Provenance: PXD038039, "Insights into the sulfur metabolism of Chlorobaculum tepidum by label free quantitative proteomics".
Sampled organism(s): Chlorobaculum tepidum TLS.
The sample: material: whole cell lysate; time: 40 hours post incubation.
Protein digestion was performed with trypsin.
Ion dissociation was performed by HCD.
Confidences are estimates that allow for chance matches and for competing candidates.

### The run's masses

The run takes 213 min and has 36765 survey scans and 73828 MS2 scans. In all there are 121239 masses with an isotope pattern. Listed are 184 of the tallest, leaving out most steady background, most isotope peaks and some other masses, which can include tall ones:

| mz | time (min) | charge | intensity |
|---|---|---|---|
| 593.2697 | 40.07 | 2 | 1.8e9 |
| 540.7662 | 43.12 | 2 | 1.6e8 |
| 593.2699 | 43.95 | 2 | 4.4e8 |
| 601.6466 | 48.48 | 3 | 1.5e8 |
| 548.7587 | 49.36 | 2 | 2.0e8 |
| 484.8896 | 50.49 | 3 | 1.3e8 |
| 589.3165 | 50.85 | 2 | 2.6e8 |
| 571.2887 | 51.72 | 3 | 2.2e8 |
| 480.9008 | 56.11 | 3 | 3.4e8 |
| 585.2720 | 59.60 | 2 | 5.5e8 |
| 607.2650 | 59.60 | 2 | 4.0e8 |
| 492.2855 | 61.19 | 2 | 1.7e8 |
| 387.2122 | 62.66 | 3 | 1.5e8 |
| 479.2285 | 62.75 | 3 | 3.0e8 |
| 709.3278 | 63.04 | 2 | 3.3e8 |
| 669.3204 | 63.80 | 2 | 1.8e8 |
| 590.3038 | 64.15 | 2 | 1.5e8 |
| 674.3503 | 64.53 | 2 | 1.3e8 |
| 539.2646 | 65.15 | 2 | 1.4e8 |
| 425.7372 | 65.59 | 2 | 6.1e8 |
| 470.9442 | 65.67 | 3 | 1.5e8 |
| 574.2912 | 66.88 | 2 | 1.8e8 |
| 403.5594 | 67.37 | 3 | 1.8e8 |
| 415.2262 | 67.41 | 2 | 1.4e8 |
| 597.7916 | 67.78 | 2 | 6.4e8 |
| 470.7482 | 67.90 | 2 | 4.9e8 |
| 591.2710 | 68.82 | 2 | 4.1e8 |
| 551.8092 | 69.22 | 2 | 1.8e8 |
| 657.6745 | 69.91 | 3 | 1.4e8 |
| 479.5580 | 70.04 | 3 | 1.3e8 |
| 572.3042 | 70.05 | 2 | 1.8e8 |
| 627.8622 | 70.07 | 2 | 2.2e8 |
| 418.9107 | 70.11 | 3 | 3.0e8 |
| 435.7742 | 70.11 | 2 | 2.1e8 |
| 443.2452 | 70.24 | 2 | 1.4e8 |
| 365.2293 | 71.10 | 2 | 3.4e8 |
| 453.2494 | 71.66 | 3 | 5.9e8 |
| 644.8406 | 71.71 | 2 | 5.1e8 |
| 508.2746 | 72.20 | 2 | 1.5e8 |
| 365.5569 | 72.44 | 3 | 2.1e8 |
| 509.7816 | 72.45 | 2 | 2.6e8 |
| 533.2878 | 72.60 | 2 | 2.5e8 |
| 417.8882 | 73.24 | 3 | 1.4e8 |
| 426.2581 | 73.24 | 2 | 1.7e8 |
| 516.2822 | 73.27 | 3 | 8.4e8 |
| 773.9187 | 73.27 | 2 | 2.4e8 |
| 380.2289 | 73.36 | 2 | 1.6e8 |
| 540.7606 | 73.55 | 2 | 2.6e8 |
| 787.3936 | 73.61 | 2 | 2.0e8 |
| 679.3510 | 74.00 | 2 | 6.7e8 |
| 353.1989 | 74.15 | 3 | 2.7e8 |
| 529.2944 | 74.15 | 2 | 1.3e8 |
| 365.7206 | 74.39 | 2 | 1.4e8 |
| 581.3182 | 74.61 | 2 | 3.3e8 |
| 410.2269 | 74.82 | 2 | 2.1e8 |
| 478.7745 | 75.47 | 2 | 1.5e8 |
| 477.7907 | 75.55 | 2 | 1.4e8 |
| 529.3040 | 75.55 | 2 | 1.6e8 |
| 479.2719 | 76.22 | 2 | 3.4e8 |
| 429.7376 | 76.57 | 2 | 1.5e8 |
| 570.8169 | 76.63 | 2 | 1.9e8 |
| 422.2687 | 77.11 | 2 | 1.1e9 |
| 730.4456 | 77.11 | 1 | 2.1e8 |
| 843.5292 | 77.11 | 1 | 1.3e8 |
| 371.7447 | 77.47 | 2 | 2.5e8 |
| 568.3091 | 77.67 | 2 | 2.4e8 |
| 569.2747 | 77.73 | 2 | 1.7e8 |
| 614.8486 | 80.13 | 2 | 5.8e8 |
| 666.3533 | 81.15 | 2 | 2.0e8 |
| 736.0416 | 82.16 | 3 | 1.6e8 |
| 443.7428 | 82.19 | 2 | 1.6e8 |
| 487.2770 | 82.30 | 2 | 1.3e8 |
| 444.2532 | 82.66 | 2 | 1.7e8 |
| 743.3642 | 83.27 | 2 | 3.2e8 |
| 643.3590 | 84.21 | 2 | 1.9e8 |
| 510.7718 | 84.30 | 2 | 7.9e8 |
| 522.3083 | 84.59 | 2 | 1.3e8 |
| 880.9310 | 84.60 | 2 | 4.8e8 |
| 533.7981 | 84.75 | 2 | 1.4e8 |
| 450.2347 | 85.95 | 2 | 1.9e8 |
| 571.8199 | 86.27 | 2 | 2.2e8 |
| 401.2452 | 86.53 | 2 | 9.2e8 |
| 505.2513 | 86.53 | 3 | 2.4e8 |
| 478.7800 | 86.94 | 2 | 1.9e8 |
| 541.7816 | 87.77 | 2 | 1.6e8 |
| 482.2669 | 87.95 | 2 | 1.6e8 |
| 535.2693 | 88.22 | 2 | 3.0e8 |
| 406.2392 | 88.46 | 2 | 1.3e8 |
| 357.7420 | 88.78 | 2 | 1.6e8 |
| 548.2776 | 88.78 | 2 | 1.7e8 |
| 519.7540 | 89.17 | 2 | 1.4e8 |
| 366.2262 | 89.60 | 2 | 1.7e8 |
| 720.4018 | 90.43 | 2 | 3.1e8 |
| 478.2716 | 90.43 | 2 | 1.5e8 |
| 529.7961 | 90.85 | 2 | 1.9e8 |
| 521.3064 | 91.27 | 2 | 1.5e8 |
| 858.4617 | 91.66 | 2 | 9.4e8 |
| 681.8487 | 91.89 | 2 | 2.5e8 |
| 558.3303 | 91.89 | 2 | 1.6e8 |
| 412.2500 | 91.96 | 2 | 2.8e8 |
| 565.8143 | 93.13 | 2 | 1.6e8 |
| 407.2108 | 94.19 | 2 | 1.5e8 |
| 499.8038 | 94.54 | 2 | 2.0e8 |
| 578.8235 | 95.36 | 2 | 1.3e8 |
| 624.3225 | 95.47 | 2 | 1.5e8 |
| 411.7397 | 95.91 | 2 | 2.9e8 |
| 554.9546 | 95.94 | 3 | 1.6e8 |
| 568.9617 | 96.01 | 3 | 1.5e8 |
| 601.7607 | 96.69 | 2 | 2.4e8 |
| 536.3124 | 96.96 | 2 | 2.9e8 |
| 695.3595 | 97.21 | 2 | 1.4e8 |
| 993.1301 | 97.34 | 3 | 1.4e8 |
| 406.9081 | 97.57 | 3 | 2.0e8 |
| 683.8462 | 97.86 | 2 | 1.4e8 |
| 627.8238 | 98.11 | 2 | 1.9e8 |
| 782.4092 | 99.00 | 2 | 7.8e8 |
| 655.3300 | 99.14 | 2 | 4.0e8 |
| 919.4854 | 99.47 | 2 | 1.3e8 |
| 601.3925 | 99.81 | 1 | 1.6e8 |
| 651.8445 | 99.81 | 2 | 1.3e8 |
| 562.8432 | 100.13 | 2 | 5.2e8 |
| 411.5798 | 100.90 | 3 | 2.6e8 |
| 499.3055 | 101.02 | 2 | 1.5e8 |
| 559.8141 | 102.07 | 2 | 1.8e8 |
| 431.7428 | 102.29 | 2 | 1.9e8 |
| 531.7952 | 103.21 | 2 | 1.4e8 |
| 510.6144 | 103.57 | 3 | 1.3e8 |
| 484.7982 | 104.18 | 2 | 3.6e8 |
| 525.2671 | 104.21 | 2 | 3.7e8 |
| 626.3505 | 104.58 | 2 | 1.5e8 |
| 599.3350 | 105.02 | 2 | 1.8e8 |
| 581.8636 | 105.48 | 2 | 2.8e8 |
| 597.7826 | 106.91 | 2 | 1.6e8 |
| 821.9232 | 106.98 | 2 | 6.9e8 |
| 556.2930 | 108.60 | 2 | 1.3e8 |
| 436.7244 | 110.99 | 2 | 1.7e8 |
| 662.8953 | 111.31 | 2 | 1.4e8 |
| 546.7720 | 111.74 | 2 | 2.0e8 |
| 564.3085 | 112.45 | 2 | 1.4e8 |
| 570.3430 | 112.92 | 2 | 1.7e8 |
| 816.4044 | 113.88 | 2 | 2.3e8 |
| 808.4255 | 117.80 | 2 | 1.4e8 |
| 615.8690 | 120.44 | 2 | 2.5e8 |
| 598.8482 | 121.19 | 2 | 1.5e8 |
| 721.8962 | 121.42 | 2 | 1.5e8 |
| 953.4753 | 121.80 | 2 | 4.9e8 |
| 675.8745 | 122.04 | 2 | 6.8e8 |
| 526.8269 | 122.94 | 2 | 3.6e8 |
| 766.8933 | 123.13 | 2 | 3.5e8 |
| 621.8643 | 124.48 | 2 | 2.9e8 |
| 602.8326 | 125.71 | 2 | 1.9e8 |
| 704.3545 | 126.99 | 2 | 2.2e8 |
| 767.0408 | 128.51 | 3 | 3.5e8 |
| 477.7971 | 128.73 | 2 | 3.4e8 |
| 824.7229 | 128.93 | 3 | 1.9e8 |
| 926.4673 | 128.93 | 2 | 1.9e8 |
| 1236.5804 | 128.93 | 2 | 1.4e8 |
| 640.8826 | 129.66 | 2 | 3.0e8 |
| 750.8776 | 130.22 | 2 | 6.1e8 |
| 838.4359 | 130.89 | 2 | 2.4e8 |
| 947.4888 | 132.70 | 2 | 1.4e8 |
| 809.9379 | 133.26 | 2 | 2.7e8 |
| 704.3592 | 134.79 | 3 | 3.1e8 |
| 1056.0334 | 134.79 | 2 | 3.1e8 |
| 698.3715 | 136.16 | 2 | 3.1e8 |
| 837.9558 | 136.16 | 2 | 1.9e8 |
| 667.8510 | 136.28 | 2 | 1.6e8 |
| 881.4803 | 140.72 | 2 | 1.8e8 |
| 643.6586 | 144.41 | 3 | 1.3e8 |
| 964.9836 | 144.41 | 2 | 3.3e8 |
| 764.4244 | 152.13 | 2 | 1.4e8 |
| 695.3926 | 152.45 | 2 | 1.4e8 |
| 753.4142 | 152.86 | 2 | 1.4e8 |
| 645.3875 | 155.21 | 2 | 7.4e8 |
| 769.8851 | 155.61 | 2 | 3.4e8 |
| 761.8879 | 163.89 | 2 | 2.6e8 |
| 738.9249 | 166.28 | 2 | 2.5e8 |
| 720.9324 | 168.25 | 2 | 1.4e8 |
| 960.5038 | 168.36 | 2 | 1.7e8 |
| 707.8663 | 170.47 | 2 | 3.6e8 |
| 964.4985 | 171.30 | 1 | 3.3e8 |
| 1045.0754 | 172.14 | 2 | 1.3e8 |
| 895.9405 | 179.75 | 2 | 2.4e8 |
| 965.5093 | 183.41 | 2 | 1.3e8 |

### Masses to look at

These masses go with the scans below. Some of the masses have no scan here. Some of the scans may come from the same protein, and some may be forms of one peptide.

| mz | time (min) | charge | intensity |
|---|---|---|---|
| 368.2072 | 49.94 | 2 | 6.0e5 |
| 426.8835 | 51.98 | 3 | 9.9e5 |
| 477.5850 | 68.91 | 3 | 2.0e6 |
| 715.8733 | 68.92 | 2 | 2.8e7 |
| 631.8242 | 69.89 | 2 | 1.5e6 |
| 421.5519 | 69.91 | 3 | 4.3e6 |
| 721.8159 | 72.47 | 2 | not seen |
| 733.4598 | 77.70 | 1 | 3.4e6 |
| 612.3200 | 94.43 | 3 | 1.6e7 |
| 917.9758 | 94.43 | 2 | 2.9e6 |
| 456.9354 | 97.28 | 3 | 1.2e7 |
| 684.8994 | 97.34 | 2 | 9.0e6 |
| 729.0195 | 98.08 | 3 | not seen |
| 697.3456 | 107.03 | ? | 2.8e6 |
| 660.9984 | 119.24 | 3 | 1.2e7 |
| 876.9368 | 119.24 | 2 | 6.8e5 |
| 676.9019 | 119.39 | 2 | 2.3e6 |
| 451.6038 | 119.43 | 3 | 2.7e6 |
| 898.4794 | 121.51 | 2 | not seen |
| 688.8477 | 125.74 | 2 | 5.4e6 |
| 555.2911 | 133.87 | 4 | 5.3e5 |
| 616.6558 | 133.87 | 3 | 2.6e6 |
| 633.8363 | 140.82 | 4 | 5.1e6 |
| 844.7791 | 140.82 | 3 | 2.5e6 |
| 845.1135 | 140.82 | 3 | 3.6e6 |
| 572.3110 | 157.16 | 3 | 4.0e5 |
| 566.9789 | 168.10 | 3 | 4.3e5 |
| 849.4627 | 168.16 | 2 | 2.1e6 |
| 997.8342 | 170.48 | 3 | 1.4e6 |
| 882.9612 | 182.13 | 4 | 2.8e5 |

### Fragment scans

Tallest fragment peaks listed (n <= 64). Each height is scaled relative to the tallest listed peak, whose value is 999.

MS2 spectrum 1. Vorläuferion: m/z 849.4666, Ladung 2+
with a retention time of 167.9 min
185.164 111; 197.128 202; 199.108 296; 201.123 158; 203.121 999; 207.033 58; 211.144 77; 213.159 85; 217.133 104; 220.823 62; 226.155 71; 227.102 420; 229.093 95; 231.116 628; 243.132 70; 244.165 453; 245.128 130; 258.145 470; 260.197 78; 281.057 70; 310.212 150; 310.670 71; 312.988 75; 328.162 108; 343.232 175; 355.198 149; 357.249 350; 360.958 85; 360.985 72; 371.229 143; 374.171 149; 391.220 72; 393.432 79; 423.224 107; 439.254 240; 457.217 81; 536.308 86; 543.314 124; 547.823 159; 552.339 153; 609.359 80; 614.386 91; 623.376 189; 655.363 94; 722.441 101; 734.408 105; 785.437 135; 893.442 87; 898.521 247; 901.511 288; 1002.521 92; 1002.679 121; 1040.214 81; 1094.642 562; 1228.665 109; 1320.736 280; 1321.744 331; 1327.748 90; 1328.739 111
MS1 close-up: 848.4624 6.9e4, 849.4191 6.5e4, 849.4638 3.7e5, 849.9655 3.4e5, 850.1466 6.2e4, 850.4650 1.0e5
Ions assigned:
  203.121 a2
  226.155 y2-18
  231.116 b2
  244.165 y2
  310.212 internal-PVI
  355.198 y3-18
  374.171 internal-FPE
  423.224 internal-PEPV
  439.254 internal-EPVI
  536.308 internal-PEPVI
  543.314 y5
  547.823 y10(2+)
  552.339 internal-PVIEI
  623.376 internal-PVIEIA
  734.408 y13(2+)
  785.437 y7
  898.521 y8
  1094.642 y10
  1320.736 y12
  1321.744 y12 isotope
Peptide: MVFPEPVIEIAVEPK (very strong)
Probably mixed in: SLGLVNNVWTSGLPLK (2+, m/z 849.48): b2 201.123, b3 258.145, y2 260.197, y3 357.249, b4 371.229, y6 614.386, y8 901.511, y11 1228.665

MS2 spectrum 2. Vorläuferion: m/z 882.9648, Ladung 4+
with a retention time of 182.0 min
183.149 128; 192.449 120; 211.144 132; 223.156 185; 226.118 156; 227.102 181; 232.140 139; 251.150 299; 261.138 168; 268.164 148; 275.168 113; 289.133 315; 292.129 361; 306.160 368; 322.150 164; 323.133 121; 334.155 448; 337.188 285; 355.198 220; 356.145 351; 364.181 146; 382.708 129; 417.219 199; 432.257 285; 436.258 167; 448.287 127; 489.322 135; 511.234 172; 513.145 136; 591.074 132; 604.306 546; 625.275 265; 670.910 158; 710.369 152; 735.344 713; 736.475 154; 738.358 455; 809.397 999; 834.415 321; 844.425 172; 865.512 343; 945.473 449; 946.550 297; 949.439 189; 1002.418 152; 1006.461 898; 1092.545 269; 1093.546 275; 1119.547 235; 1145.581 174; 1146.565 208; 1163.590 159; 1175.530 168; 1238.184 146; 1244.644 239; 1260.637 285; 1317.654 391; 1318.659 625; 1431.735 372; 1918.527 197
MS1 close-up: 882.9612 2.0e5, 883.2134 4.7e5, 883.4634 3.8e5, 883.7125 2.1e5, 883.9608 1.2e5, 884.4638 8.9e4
Ions assigned:
  232.140 y2
  356.145 internal-PEE
  432.257 y4
  604.306 y6
  735.344 y7
  736.475 b7
  834.415 y8
  865.512 b8
  946.550 b17(2+)
  949.439 y9
  1006.461 y10
  1119.547 y11
Peptide: KANPVLLEPIM[Oxidation]KVEVITPEEYLGDVMGDLSGR (strong)

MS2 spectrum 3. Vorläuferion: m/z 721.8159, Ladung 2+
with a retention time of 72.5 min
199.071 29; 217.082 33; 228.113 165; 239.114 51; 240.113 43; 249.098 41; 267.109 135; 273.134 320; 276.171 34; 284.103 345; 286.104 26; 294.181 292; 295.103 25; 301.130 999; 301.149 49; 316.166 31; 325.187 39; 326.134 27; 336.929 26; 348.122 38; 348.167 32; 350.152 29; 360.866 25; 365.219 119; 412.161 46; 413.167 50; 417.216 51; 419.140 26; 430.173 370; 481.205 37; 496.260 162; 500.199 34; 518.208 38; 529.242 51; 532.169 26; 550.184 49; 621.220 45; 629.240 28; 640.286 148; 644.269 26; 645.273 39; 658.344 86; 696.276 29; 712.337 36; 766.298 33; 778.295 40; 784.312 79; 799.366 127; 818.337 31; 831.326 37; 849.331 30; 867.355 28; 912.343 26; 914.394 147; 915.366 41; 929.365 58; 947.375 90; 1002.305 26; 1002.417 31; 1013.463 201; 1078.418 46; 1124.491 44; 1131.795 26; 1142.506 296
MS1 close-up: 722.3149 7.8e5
Ions assigned:
  199.071 internal-SE-18
  217.082 internal-SE
  239.114 internal-HE-28
  249.098 internal-HE-18
  267.109 internal-HE
  273.134 a2
  276.171 y2-18
  294.181 y2
  301.130 b2
  348.122 internal-SEM
  350.152 internal-MAF
  365.219 y3
  412.161 b3-18
  419.140 internal-DSSE
  430.173 b3
  481.205 internal-HEVD
  496.260 y4
  529.242 b4
  640.286 y11(2+)
  644.269 b5
  712.337 y6
  799.366 y7
  818.337 b7
  914.394 y8
  929.365 b8-18
  947.375 b8
  1013.463 y9
  1078.418 b9
  1124.491 y10-18
  1142.506 y10
Peptide: YHEVDSSEMAFK (very strong)

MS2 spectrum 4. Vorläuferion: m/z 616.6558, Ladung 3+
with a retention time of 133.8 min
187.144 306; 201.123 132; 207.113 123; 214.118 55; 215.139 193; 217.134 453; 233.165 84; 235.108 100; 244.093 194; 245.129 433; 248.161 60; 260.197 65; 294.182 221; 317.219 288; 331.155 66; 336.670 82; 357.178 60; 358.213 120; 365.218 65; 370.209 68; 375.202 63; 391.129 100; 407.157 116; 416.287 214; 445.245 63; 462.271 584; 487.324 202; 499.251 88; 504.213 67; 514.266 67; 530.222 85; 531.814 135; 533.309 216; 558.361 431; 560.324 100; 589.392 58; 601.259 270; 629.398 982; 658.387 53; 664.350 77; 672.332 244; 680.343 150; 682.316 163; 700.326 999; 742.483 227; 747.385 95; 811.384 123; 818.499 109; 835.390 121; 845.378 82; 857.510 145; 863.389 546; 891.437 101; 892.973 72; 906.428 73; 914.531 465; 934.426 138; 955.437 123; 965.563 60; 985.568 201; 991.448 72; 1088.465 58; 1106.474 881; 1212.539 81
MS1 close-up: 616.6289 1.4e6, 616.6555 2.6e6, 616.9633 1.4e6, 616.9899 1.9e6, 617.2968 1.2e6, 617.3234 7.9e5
Ions assigned:
  207.113 internal-YA-28
  214.118 internal-AAA
  235.108 internal-YA
  244.093 internal-AGD
  260.197 y2
  317.219 y3
  357.178 internal-AGDI
  407.157 internal-YAGD
  416.287 y4
  487.324 y5
  530.222 b4
  558.361 y6
  601.259 b5
  629.398 y7
  672.332 a6
  682.316 b6-18
  700.326 b6
  742.483 y8
  835.390 a7
  845.378 b7-18
  857.510 y9
  863.389 b7
  906.428 a8
  914.531 y10
  934.426 b8
  985.568 y11
  991.448 b9
  1088.465 b10-18
  1106.474 b10
Peptide: EERDAVYAGDIAAAVGLK (very strong)

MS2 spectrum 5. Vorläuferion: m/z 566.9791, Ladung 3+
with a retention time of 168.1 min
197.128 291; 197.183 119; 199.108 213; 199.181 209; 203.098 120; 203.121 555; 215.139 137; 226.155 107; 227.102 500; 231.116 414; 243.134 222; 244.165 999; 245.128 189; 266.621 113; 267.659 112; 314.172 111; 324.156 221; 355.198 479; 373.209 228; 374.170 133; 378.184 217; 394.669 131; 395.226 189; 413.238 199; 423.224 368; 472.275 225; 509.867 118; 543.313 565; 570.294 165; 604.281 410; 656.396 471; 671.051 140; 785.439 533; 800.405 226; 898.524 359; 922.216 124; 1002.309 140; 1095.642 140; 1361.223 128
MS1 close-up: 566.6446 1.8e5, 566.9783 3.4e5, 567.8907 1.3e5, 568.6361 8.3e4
Ions assigned:
  197.128 internal-PV
  199.108 internal-PE-28
  203.121 a2
  215.139 internal-IE-28
  226.155 y2-18
  227.102 internal-PE
  231.116 b2
  243.134 internal-IE
  244.165 y2
  245.128 internal-FP
  314.172 internal-EIA
  324.156 internal-PEP
  355.198 y3-18
  373.209 y3
  374.170 internal-FPE
  378.184 b3
  413.238 internal-EIAV
  423.224 internal-PEPV
  472.275 y4
  543.313 y5
  604.281 b5
  656.396 y6
  785.439 y7
  800.405 b7
  898.524 y8
Peptide: MVFPEPVIEIAVEPK with an M+1 precursor (very strong)

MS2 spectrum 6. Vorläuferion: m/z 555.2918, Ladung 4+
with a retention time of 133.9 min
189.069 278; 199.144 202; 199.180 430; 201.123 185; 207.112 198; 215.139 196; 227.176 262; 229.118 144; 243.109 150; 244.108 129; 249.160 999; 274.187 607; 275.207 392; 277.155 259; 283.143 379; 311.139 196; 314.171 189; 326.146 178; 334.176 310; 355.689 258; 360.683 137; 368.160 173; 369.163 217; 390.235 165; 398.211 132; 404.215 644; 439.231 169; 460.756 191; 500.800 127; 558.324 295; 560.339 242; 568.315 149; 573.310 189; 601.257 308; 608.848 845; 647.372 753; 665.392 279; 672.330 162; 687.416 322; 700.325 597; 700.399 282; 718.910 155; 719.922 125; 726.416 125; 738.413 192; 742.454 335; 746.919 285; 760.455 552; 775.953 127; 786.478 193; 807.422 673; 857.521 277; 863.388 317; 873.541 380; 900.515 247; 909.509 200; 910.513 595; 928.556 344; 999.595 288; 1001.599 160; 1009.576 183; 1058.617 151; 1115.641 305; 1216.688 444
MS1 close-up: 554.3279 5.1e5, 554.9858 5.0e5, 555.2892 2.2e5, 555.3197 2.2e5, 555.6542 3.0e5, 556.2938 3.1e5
Relative to scan 4, this peptide measures about 370.19 Da heavier. The peaks in common include scan 4's b5, b6 and b7. Moved by the same mass: scan 4's y3 to 687.416 (y6 here), y4 to 786.478 (y7 here), y5 to 857.521 (y8 here), y6 to 928.556 (y9 here), y7 to 999.595 (y10 here).
Ions assigned:
  274.187 y2
  601.257 b5
  672.330 a6
  687.416 y6
  700.325 b6
  786.478 y7
  857.521 y8
  863.388 b7
  928.556 y9
  999.595 y10
Peptide: EERDAVYAGDIAAAVGLKDVR (strong)
Probably mixed in: GIYLTGGGALLSGIDKK (3+, m/z 554.99): y2 275.207, b3 334.176, y3 390.235, y5 560.339, y6 647.372, y7 760.455, y8 873.541, y10 1001.599, y11 1058.617, y12 1115.641, y13 1216.688

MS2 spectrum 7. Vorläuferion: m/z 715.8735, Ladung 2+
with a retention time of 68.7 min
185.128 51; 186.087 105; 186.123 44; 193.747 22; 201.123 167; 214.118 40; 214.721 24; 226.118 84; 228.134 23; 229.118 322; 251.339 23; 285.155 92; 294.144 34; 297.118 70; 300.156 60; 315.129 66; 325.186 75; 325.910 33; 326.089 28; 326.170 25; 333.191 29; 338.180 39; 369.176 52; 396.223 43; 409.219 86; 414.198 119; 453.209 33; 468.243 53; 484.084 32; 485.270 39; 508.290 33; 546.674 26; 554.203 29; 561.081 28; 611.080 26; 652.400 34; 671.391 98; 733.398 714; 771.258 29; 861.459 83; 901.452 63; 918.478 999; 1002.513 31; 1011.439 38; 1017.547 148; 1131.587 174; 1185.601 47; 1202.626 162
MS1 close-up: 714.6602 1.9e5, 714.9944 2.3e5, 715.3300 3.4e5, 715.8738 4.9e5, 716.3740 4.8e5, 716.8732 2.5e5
Ions assigned:
  186.087 internal-AN
  186.123 internal-NV-28
  201.123 a2
  214.118 internal-NV
  226.118 internal-QP
  228.134 internal-QV
  229.118 b2
  285.155 internal-ANV
  297.118 internal-EAN-18
  300.156 b3
  315.129 internal-EAN
  325.186 internal-PQV
  338.180 y2
  396.223 internal-PQVA
  409.219 y3
  414.198 b4
  508.290 y4
  733.398 y6
  861.459 y7
  901.452 y8-17
  918.478 y8
  1017.547 y9
  1131.587 y10
  1185.601 y11-17
  1202.626 y11
Peptide: VEANVGQPQVAYR (very strong)

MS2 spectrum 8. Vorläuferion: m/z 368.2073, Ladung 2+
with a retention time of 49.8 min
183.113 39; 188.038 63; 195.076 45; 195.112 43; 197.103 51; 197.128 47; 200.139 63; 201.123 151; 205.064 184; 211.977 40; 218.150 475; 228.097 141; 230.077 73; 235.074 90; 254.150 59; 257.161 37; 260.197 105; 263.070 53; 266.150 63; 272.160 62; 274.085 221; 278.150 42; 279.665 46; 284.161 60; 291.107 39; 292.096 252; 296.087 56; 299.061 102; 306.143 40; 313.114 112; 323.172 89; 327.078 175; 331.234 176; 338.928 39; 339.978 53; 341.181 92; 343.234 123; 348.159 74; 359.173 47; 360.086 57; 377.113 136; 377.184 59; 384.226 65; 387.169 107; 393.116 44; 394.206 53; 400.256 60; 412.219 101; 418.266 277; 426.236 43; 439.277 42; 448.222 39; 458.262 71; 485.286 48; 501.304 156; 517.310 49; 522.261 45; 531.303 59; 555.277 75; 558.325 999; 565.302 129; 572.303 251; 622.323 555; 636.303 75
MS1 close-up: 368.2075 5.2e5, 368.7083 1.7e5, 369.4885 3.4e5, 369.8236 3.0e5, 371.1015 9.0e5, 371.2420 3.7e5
Ions assigned:
  200.139 y2-18
  201.123 y2-17
  218.150 y2
  254.150 b3-64
  272.160 internal-SLA
  274.085 internal-GM[Oxidation]S-18
  292.096 internal-GM[Oxidation]S
  331.234 y3
  341.181 b4-64
  348.159 internal-M[Oxidation]SL
  387.169 b4-18
  400.256 y4-18
  418.266 y4
  501.304 y5-64
  558.325 y6-64
  565.302 y5
  622.323 y6
Peptide: LGM[Oxidation]SLAK (very strong)

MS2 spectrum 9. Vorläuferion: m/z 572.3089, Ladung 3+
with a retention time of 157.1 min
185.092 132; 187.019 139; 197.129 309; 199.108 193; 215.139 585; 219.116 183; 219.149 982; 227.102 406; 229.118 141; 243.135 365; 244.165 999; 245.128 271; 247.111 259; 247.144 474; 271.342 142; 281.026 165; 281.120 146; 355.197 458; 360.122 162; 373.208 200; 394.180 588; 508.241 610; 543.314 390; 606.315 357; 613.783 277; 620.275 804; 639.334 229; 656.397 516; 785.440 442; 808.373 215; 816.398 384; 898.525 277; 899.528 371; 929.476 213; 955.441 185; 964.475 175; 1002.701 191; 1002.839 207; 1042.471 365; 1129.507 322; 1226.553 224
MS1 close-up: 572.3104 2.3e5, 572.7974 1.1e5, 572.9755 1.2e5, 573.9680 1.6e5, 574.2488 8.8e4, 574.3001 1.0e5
Ions assigned:
  197.129 internal-PV
  199.108 internal-PE-28
  215.139 internal-IE-28
  219.116 a2
  219.149 internal-VF-28
  227.102 internal-PE
  229.118 internal-VE
  243.135 internal-IE
  244.165 y2
  245.128 internal-FP
  247.111 b2
  247.144 internal-VF
  355.197 y3-18
  373.208 y3
  394.180 b3
  543.314 y5
  620.275 b5
  656.397 y6
  785.440 y7
  816.398 b7
  898.525 y8
  899.528 y8 isotope
  929.476 b8
Peptide: M[Oxidation]VFPEPVIEIAVEPK with an M+1 precursor (very strong)

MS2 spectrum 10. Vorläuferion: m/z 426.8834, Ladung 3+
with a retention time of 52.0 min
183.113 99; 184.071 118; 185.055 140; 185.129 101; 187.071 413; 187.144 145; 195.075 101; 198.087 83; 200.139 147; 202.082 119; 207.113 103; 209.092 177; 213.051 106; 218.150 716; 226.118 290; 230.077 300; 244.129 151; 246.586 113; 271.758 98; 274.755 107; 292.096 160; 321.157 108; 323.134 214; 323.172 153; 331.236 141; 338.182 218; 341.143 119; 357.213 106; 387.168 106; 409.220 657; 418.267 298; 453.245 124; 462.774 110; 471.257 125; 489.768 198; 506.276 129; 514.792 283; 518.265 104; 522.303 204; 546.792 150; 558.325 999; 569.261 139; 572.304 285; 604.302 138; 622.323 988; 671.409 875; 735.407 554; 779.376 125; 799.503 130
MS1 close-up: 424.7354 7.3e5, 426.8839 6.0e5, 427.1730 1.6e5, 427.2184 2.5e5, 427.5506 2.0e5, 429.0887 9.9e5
Compared with scan 8, this peptide measures about 543.23 Da heavier. The peaks in common include that scan's y2, y3, y4 and y6.
Ions assigned:
  187.071 b2
  200.139 y2-18
  218.150 y2
  292.096 internal-GM[Oxidation]S
  331.236 y3
  357.213 internal-DKL
  418.267 y4
  471.257 internal-NDKL
  489.768 y9(2+)
  514.792 y10-64(2+)
  546.792 y10(2+)
  558.325 y6-64
  572.304 y11-64(2+)
  604.302 y11(2+)
  622.323 y6
  671.409 y7-64
  735.407 y7
  799.503 y8-64
Peptide: ADNDKLGM[Oxidation]SLAK (very strong)

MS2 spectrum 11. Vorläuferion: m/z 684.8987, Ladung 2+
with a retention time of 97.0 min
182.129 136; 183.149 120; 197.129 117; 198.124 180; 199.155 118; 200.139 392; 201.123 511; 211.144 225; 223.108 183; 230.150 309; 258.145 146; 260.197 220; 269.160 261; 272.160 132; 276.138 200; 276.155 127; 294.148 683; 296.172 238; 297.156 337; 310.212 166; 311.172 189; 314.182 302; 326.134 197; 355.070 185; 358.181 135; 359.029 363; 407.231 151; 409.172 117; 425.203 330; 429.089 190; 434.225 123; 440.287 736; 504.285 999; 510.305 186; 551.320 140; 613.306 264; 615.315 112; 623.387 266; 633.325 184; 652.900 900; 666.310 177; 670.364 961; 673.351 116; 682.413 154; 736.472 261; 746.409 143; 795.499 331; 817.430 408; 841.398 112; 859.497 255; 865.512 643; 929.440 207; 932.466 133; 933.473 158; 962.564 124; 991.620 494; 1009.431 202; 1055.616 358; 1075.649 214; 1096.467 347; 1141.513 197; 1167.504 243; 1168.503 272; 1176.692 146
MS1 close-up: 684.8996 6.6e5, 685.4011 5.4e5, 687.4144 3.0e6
Ions assigned:
  182.129 b2-18
  200.139 b2
  230.150 y2-64
  276.138 y2-18
  294.148 y2
  296.172 b3-18
  297.156 b3-17
  310.212 internal-PVL
  311.172 internal-NPV
  314.182 b3
  358.181 internal-PIM[Oxidation]
  407.231 y3
  440.287 y4-64
  504.285 y4
  510.305 b5
  615.315 y5-18
  623.387 b6
  633.325 y5
  652.900 precursor-64(2+)
  682.413 y6-64
  736.472 b7
  746.409 y6
  795.499 y7-64
  859.497 y7
  865.512 b8
  962.564 b9
  991.620 y9-64
  1055.616 y9
  1075.649 b10
  1176.692 y11-64
Peptide: KANPVLLEPIM[Oxidation]K (very strong)

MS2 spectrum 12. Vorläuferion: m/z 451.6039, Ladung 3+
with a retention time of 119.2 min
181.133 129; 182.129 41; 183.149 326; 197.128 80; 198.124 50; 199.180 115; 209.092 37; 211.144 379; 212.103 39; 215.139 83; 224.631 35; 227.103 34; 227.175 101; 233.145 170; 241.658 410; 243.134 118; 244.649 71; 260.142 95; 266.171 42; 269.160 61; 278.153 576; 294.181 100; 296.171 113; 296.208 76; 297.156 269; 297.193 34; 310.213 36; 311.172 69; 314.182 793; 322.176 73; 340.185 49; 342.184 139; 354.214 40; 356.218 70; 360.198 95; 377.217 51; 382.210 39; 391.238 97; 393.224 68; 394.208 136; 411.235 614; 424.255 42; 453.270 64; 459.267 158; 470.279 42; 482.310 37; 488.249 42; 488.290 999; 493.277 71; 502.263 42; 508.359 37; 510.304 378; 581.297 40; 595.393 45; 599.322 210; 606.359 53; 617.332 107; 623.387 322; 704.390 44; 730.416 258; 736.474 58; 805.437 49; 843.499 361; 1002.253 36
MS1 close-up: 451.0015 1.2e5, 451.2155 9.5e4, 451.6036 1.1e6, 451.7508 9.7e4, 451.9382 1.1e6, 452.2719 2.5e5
Against scan 11, this peptide measures about 15.99 Da lighter. Shared peaks include scan 11's b3, b5, b6 and b7. Shifted by that mass: that scan's y2 to 278.153, y3 to 391.238, y4 to 488.290, y5 to 617.332, y6 to 730.416.
Ions assigned:
  182.129 b2-18
  183.149 internal-PI-28
  197.128 internal-PV
  199.180 internal-LL-28
  209.092 internal-EP-18
  211.144 internal-PI
  212.103 internal-NP
  215.139 internal-LE-28
  227.103 internal-EP
  227.175 internal-LL
  243.134 internal-LE
  244.649 y4(2+)
  260.142 y2-18
  278.153 y2
  296.171 b3-18
  297.156 b3-17
  310.213 internal-PVL
  311.172 internal-NPV
  314.182 b3
  322.176 internal-LEP-18
  340.185 internal-LEP
  342.184 internal-PIM
  356.218 internal-LLE
  382.210 internal-ANPV
  391.238 y3
  393.224 b4-18
  394.208 b4-17
  411.235 b4
  424.255 b8-18(2+)
  453.270 internal-LLEP
  470.279 y4-18
  482.310 a5
  488.290 y4
  493.277 b5-17
  510.304 b5
  595.393 a6
  599.322 y5-18
  606.359 b6-17
  617.332 y5
  623.387 b6
  730.416 y6
  736.474 b7
  843.499 y7
Peptide: KANPVLLEPIMK (very strong)

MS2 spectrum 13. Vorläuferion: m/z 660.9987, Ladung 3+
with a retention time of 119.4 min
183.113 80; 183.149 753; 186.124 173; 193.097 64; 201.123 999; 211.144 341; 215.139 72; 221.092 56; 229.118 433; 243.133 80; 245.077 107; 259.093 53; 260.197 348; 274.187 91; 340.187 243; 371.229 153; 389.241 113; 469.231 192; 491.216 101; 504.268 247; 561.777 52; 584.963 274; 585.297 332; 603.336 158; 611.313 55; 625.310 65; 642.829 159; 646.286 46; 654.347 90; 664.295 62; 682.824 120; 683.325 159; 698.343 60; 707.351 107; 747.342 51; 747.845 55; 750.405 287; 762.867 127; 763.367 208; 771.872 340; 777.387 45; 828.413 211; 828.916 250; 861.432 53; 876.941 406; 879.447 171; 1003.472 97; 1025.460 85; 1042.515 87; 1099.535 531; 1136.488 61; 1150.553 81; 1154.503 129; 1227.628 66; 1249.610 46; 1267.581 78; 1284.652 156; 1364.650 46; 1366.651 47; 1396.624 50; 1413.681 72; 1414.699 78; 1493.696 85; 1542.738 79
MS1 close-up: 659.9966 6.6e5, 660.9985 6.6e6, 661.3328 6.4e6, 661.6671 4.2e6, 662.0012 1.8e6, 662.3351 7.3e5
Ions assigned:
  183.149 internal-PL-28
  186.124 internal-GK
  193.097 internal-GY-28
  201.123 a2
  211.144 internal-PL
  215.139 internal-LE-28
  221.092 internal-GY
  229.118 b2
  243.133 internal-LE
  245.077 internal-DE
  259.093 internal-EE
  260.197 y2
  340.187 internal-EPL
  371.229 y3-18
  389.241 y3
  469.231 internal-EPLE
  491.216 internal-EFVD
  504.268 y4
  584.963 y15(3+)
  585.297 y15(3+) isotope
  603.336 y5
  642.829 y11(2+)
  654.347 internal-PLEEGK
  698.343 y12-18(2+)
  707.351 y12(2+)
  750.405 y6
  762.867 y13-18(2+)
  763.367 y13-18(2+) isotope
  771.872 y13(2+)
  828.413 y14(2+)
  828.916 y14(2+) isotope
  861.432 y7-18
  876.941 y15(2+)
  879.447 y7
  1042.515 y8
  1099.535 y9
  1227.628 y10
  1284.652 y11
  1542.738 y13
Peptide: VEPLEEGKGYEFVDEIK (very strong)

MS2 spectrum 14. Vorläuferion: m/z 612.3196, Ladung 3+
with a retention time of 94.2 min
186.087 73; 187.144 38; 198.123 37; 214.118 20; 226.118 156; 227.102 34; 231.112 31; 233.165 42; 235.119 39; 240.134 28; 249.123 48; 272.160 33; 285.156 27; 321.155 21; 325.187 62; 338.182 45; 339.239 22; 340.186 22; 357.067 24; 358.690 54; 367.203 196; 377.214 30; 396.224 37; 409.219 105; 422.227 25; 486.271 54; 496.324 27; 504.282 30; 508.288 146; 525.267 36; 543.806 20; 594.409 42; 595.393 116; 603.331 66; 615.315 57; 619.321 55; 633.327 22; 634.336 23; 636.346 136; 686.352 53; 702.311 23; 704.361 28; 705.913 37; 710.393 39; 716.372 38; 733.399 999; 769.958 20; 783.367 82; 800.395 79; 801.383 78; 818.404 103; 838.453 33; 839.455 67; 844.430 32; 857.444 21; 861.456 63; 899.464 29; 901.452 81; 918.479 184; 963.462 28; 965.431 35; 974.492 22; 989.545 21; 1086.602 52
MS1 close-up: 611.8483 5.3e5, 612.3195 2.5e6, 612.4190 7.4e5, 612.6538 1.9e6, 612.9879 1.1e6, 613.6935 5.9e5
Compared with scan 7, the neutral mass is about 404.20 Da heavier. Recurring here: scan 7's y2, y3, y4, y6, y7 and y8. Moved by the same mass: that scan's b2 to 633.327 (b5 here), b3 to 704.361 (b6 here), b4 to 818.404 (b7 here).
Ions assigned:
  186.087 internal-AN
  198.123 internal-QP-28
  214.118 internal-NV
  226.118 internal-QP
  249.123 a2
  285.156 internal-ANV
  321.155 y2-17
  325.187 internal-PQV
  338.182 y2
  358.690 y6-17(2+)
  367.203 y6(2+)
  377.214 a3
  396.224 internal-PQVA
  409.219 y3
  486.271 b4-18
  504.282 b4
  508.288 y4
  615.315 b5-18
  619.321 y5-17
  633.327 b5
  636.346 y5
  686.352 b6-18
  704.361 b6
  716.372 y6-17
  733.399 y6
  800.395 b7-18
  801.383 b7-17
  818.404 b7
  844.430 y7-17
  861.456 y7
  899.464 b8-18
  901.452 y8-17
  918.479 y8
  974.492 b9
Peptide: EFKVEANVGQPQVAYR (very strong)

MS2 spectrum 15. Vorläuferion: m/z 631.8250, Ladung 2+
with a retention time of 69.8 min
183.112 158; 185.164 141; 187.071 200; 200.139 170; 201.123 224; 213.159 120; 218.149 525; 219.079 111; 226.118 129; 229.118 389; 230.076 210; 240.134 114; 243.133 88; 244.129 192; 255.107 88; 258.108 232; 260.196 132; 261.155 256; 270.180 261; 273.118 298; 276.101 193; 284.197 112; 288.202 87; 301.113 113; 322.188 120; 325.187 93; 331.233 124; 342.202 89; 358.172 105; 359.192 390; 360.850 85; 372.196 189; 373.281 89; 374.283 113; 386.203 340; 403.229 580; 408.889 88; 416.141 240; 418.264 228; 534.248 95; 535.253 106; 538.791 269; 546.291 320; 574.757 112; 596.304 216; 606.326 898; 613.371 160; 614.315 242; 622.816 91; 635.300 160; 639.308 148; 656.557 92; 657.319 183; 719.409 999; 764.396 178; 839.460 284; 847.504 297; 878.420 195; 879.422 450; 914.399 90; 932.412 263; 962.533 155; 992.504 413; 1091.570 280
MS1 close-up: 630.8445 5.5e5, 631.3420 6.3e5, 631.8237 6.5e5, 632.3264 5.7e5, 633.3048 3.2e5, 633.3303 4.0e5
Relative to scan 10, this peptide measures about 15.99 Da lighter. The peaks in common include that scan's b2, y2, y3 and y4. Shifted by that mass, divided by the ion's charge: scan 10's y6 to 606.326, y7 to 719.409, y10(2+) to 538.791, y11(2+) to 596.304.
Ions assigned:
  187.071 b2
  200.139 y2-18
  201.123 y2-17
  218.149 y2
  273.118 a3
  276.101 internal-GMS
  301.113 b3
  331.233 y3
  358.172 internal-NDK
  416.141 b4
  418.264 y4
  538.791 y10(2+)
  596.304 y11(2+)
  606.326 y6
  622.816 precursor-18(2+)
  639.308 b6-18
  657.319 b6
  719.409 y7
  847.504 y8
  914.399 b9-18
  932.412 b9
  962.533 y9
Peptide: ADNDKLGMSLAK (very strong)

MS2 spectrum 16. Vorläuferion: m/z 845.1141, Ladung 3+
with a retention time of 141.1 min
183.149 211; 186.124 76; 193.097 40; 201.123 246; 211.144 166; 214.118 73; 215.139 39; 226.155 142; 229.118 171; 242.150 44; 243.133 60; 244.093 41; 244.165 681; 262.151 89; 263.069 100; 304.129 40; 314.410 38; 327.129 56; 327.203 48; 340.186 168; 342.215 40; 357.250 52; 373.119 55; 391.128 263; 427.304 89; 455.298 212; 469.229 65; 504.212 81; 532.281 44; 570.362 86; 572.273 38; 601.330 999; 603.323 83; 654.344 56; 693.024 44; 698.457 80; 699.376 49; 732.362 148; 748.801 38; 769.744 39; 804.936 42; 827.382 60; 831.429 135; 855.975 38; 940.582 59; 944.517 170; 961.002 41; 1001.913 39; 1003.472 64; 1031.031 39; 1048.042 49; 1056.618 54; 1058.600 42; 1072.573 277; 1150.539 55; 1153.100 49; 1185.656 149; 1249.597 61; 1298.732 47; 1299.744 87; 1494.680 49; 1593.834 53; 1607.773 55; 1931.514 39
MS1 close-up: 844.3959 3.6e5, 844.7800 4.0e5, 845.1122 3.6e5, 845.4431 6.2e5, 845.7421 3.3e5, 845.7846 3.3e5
Ions assigned:
  201.123 a2
  214.118 internal-GGV
  226.155 y2-18
  229.118 b2
  244.165 y2
  327.203 internal-GGVI
  340.186 internal-EPL
  342.215 internal-KGGV
  357.250 y3
  469.229 internal-EPLE
  570.362 y6
  654.344 internal-PLEEGK
  698.457 y7
  940.582 y9
Peptide: VEPLEEGKGYEFVDEIKGGVIPK with an M+1 precursor (strong)

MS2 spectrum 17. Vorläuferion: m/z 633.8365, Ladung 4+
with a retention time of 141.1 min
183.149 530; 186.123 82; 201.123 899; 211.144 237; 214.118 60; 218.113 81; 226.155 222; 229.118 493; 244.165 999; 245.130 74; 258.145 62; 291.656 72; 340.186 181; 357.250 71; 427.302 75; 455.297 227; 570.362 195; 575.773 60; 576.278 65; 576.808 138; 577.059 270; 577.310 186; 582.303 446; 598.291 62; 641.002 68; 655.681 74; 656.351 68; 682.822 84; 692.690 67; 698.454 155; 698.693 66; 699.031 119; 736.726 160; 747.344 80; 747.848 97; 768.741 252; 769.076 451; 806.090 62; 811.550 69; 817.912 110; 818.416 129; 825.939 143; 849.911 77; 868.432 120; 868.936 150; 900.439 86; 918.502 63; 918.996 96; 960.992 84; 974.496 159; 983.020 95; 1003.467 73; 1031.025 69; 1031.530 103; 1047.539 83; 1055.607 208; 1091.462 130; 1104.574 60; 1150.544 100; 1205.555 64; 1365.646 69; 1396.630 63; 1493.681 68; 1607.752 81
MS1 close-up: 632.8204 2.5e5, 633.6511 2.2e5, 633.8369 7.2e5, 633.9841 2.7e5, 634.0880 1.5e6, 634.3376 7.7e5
Against scan 13, the neutral mass is about 551.34 Da heavier. The peaks in common include that scan's b2. Shifted by that mass, divided by the ion's charge: that scan's y4 to 1055.607 (y10 here), y11(2+) to 918.502 (y17(2+) here), y12(2+) to 983.020 (y18(2+) here), y13(2+) to 1047.539 (y19(2+) here), y15(3+) to 768.741 (y21(3+) here).
Ions assigned:
  201.123 a2
  214.118 internal-GGV
  226.155 y2-18
  229.118 b2
  244.165 y2
  340.186 internal-EPL
  357.250 y3
  570.362 y6
  576.808 y21(4+)
  577.059 y21(4+) isotope
  577.310 y21(4+) 2nd isotope
  655.681 y18(3+)
  698.454 y7
  698.693 y19(3+)
  699.031 y19(3+) isotope
  768.741 y21(3+)
  769.076 y21(3+) isotope
  825.939 y15(2+)
  918.502 y17(2+)
  918.996 y17(2+) isotope
  974.496 y18-17(2+)
  983.020 y18(2+)
  1047.539 y19(2+)
  1055.607 y10
Peptide: VEPLEEGKGYEFVDEIKGGVIPK (very strong)

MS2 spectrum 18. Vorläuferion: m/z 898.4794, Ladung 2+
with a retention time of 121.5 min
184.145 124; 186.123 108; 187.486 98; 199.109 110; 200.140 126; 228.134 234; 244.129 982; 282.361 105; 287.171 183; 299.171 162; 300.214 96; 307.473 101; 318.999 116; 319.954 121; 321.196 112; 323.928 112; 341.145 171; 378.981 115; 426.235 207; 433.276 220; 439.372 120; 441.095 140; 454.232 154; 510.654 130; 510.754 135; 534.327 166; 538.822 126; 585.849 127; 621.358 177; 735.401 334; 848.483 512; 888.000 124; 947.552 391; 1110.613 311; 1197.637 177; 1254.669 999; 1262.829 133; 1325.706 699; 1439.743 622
Ions assigned:
  186.123 internal-GK
  200.140 internal-LN-28
  228.134 internal-LN
  244.129 b3
  287.171 internal-TGK
  299.171 internal-LNA
  433.276 y4
  454.232 b5-17
  534.327 y5
  621.358 y6
  735.401 y7
  848.483 y8
  947.552 y9
  1110.613 y10
  1197.637 y11
  1254.669 y12
  1325.706 y13
  1439.743 y14
Peptide: SGVLNAGSYVLNSTTGKK (very strong)

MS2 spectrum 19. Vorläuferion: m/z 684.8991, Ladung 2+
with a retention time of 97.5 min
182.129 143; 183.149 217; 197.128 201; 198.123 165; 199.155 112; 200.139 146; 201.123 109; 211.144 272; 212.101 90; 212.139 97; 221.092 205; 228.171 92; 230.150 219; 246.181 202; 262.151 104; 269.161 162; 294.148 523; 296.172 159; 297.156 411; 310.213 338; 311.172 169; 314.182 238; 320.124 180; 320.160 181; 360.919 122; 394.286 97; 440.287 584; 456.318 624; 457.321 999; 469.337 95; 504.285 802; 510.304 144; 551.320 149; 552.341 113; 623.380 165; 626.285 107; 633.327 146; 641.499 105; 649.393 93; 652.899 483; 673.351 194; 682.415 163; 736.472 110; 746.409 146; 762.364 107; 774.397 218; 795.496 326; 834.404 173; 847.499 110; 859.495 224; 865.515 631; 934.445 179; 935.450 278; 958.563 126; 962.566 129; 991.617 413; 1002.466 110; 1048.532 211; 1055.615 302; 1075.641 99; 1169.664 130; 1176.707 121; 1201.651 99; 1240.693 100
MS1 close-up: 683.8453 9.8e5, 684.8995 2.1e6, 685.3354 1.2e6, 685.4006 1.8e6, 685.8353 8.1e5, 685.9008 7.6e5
Same precursor as scan 11. Recurring here: scan 11's b9, b10, y2, y4, y5, y6, y7 and y9.
Ions assigned:
  182.129 b2-18
  200.139 b2
  230.150 y2-64
  294.148 y2
  296.172 b3-18
  297.156 b3-17
  310.213 internal-PVL
  311.172 internal-NPV
  314.182 b3
  440.287 y4-64
  504.285 y4
  510.304 b5
  552.341 internal-PVLLE
  633.327 y5
  649.393 internal-PVLLEP
  652.899 precursor-64(2+)
  682.415 y6-64
  736.472 b7
  746.409 y6
  795.496 y7-64
  847.499 b8-18
  859.495 y7
  865.515 b8
  958.563 y8
  962.566 b9
  991.617 y9-64
  1055.615 y9
  1075.641 b10
  1169.664 y10
  1240.693 y11
Peptide: KANPVLLEPIM[Oxidation]K (very strong)

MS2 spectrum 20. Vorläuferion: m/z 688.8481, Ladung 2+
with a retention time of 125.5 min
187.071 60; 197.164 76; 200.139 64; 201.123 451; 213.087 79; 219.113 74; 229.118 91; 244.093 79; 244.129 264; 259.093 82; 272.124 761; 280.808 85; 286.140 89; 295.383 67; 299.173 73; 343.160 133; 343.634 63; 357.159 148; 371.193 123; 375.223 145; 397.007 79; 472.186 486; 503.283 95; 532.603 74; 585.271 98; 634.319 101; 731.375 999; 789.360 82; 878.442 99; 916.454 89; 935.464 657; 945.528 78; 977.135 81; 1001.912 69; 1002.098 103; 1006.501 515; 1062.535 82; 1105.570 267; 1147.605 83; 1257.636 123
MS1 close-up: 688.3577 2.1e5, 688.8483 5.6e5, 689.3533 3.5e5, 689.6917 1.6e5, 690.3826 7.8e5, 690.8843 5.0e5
Ions assigned:
  201.123 internal-DI-28
  229.118 internal-DI
  244.093 internal-QD
  244.129 a3
  272.124 b3
  357.159 internal-PMQ
  371.193 b4
  375.223 y3
  472.186 internal-PMQD
  503.283 y4
  585.271 internal-PMQDI
  634.319 y5
  731.375 y6
  878.442 y7
  935.464 y8
  1006.501 y9
  1105.570 y10
Peptide: DGVVAGFPMQDIK (very strong)

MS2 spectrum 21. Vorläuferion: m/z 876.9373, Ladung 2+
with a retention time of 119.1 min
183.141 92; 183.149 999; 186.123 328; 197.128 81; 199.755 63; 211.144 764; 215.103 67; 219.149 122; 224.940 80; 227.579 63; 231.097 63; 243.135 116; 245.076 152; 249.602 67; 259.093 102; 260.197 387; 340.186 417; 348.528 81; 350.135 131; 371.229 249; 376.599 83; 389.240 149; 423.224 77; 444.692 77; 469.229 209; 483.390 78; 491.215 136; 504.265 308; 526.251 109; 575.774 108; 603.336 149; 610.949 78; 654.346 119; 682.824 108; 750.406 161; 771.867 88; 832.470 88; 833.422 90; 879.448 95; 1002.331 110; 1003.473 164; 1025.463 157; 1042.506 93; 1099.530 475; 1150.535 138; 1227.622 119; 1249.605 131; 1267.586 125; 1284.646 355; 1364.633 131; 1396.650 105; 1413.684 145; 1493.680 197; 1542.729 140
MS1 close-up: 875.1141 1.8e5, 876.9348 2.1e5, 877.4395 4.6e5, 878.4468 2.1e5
Compared with scan 13, this peptide measures about 228.11 Da lighter. The two peak together, so the shorter may have broken off the longer in the ion source. Recurring here: that scan's y6, y7, y8, y9, y10, y11, y13 and y13(2+).
Ions assigned:
  183.149 a2
  186.123 internal-GK
  211.144 b2
  215.103 internal-VD
  231.097 internal-EE-28
  243.135 internal-LE
  245.076 internal-DE
  259.093 internal-EE
  260.197 y2
  340.186 b3
  350.135 internal-GYE
  371.229 y3-18
  389.240 y3
  469.229 b4
  491.215 internal-EFVD
  504.265 y4
  526.251 b5
  575.774 b10(2+)
  603.336 y5
  654.346 b6
  682.824 b12(2+)
  750.406 y6
  771.867 y13(2+)
  879.448 y7
  1003.473 b9
  1042.506 y8
  1099.530 y9
  1150.535 b10
  1227.622 y10
  1249.605 b11
  1284.646 y11
  1364.633 b12
  1396.650 y12-17
  1413.684 y12
  1493.680 b13
  1542.729 y13
Peptide: PLEEGKGYEFVDEIK (very strong)

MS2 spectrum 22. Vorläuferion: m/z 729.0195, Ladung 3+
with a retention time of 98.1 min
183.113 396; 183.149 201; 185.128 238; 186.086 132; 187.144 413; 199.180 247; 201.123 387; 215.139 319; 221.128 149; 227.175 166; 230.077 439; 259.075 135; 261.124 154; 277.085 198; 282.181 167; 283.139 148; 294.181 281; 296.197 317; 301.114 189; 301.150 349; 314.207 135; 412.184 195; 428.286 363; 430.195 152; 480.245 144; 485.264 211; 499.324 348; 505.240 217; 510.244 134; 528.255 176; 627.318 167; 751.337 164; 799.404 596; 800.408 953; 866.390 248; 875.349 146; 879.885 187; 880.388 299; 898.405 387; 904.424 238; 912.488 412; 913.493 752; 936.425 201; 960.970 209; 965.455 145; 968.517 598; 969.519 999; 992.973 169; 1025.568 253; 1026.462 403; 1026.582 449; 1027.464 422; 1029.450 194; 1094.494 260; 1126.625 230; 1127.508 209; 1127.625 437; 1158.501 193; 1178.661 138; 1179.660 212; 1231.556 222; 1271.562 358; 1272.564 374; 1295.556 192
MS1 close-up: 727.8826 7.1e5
Ions assigned:
  183.113 y3(2+)
  201.123 b2
  294.181 y2
  296.197 b3-18
  314.207 b3
  866.390 y8-64
  879.885 y15(2+)
  880.388 y15(2+) isotope
  904.424 y16-64(2+)
  936.425 y16(2+)
  960.970 y17-64(2+)
  965.455 y9-64
  992.973 y17(2+)
  1029.450 y9
  1094.494 y10-64
  1158.501 y10
  1231.556 y11-64
  1295.556 y11
Peptide: VTLIDGKYHEVDSSEM[Oxidation]AFK (strong)

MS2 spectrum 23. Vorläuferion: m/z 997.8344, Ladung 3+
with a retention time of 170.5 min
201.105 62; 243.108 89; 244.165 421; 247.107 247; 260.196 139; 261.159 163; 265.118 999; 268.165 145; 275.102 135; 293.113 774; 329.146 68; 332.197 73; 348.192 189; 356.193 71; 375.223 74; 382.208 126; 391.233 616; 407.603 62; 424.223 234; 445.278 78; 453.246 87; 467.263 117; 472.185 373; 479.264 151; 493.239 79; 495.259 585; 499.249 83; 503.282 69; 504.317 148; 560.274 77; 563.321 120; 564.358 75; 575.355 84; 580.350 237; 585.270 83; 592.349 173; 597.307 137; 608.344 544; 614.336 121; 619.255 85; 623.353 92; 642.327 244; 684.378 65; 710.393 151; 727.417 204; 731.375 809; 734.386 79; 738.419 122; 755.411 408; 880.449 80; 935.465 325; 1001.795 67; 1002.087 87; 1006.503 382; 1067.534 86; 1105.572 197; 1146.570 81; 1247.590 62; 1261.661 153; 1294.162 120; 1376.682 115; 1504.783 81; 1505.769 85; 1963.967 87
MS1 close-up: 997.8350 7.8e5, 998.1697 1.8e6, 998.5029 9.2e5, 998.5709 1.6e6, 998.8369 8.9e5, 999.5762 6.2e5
Against scan 20, this peptide measures about 1614.80 Da heavier. Recurring here: scan 20's y3, y4, y6, y8, y9 and y10.
Ions assigned:
  243.108 internal-NAG
  260.196 y2
  265.118 a2
  268.165 internal-PAV
  275.102 b2-18
  293.113 b2
  329.146 internal-QEA
  356.193 internal-AVNA
  375.223 y3
  382.208 internal-PAVN
  453.246 internal-PAVNA
  472.185 internal-PMQD
  503.282 y4
  585.270 internal-PMQDI
  731.375 y6
  935.465 y8
  1006.503 y9
  1067.534 y20(2+)
  1105.572 y10
  1261.661 y12
  1376.682 y13
  1504.783 y14
  1963.967 y18
Peptide: EYIPAVNAGIQEAMKDGVVAGFPMQDIK (strong)

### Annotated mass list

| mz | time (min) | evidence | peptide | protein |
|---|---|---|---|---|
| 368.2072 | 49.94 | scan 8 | LGM[Oxidation]SLAK | fusA-1 |
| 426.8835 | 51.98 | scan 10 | ADNDKLGM[Oxidation]SLAK | fusA-1 |
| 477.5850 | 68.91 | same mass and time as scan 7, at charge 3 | VEANVGQPQVAYR | fusA-1 |
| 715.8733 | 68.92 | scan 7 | VEANVGQPQVAYR | fusA-1 |
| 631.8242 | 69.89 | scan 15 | ADNDKLGMSLAK | fusA-1 |
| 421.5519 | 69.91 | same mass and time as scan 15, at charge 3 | ADNDKLGMSLAK | fusA-1 |
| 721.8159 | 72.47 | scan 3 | YHEVDSSEMAFK | fusA-1 |
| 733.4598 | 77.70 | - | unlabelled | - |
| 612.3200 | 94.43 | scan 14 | EFKVEANVGQPQVAYR | fusA-1 |
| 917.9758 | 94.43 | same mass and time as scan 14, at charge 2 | EFKVEANVGQPQVAYR | fusA-1 |
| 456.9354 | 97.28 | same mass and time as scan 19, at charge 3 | KANPVLLEPIM[Oxidation]K | fusA-1 |
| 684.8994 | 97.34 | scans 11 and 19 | KANPVLLEPIM[Oxidation]K | fusA-1 |
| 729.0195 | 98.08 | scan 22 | VTLIDGKYHEVDSSEM[Oxidation]AFK | fusA-1 |
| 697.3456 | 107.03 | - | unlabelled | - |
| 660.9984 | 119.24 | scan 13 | VEPLEEGKGYEFVDEIK | fusA-1 |
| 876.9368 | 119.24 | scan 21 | PLEEGKGYEFVDEIK | fusA-1 |
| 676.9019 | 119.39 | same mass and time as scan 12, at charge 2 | KANPVLLEPIMK | fusA-1 |
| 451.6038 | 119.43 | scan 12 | KANPVLLEPIMK | fusA-1 |
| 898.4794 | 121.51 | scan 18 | SGVLNAGSYVLNSTTGKK | fusA-1 |
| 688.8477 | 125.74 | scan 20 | DGVVAGFPMQDIK | fusA-1 |
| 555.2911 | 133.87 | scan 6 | EERDAVYAGDIAAAVGLKDVR | fusA-1 |
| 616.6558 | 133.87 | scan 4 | EERDAVYAGDIAAAVGLK | fusA-1 |
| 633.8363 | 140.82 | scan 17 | VEPLEEGKGYEFVDEIKGGVIPK | fusA-1 |
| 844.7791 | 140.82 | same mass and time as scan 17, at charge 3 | VEPLEEGKGYEFVDEIKGGVIPK | fusA-1 |
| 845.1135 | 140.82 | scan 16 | VEPLEEGKGYEFVDEIKGGVIPK with an M+1 precursor | fusA-1 |
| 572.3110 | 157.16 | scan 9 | M[Oxidation]VFPEPVIEIAVEPK with an M+1 precursor | fusA-1 |
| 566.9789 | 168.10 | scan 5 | MVFPEPVIEIAVEPK with an M+1 precursor | fusA-1 |
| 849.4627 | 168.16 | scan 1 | MVFPEPVIEIAVEPK | fusA-1 |
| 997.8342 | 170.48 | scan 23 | EYIPAVNAGIQEAMKDGVVAGFPMQDIK | fusA-1 |
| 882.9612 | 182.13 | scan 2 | KANPVLLEPIM[Oxidation]KVEVITPEEYLGDVMGDLSGR | fusA-1 |

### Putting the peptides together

- Scans 1, 2, 3, 4, 5, 6, 7, 8, 9, 10, 11, 12, 13, 14, 15, 16, 17, 18, 19, 20, 21, 22 and 23: 17 peptides of Elongation factor G (fusA-1, Q8KAG9). These scans cover residues 340-357, 372-392, 409-423, 426-437, 476-491, 521-590 and 603-634 of its 704 residues.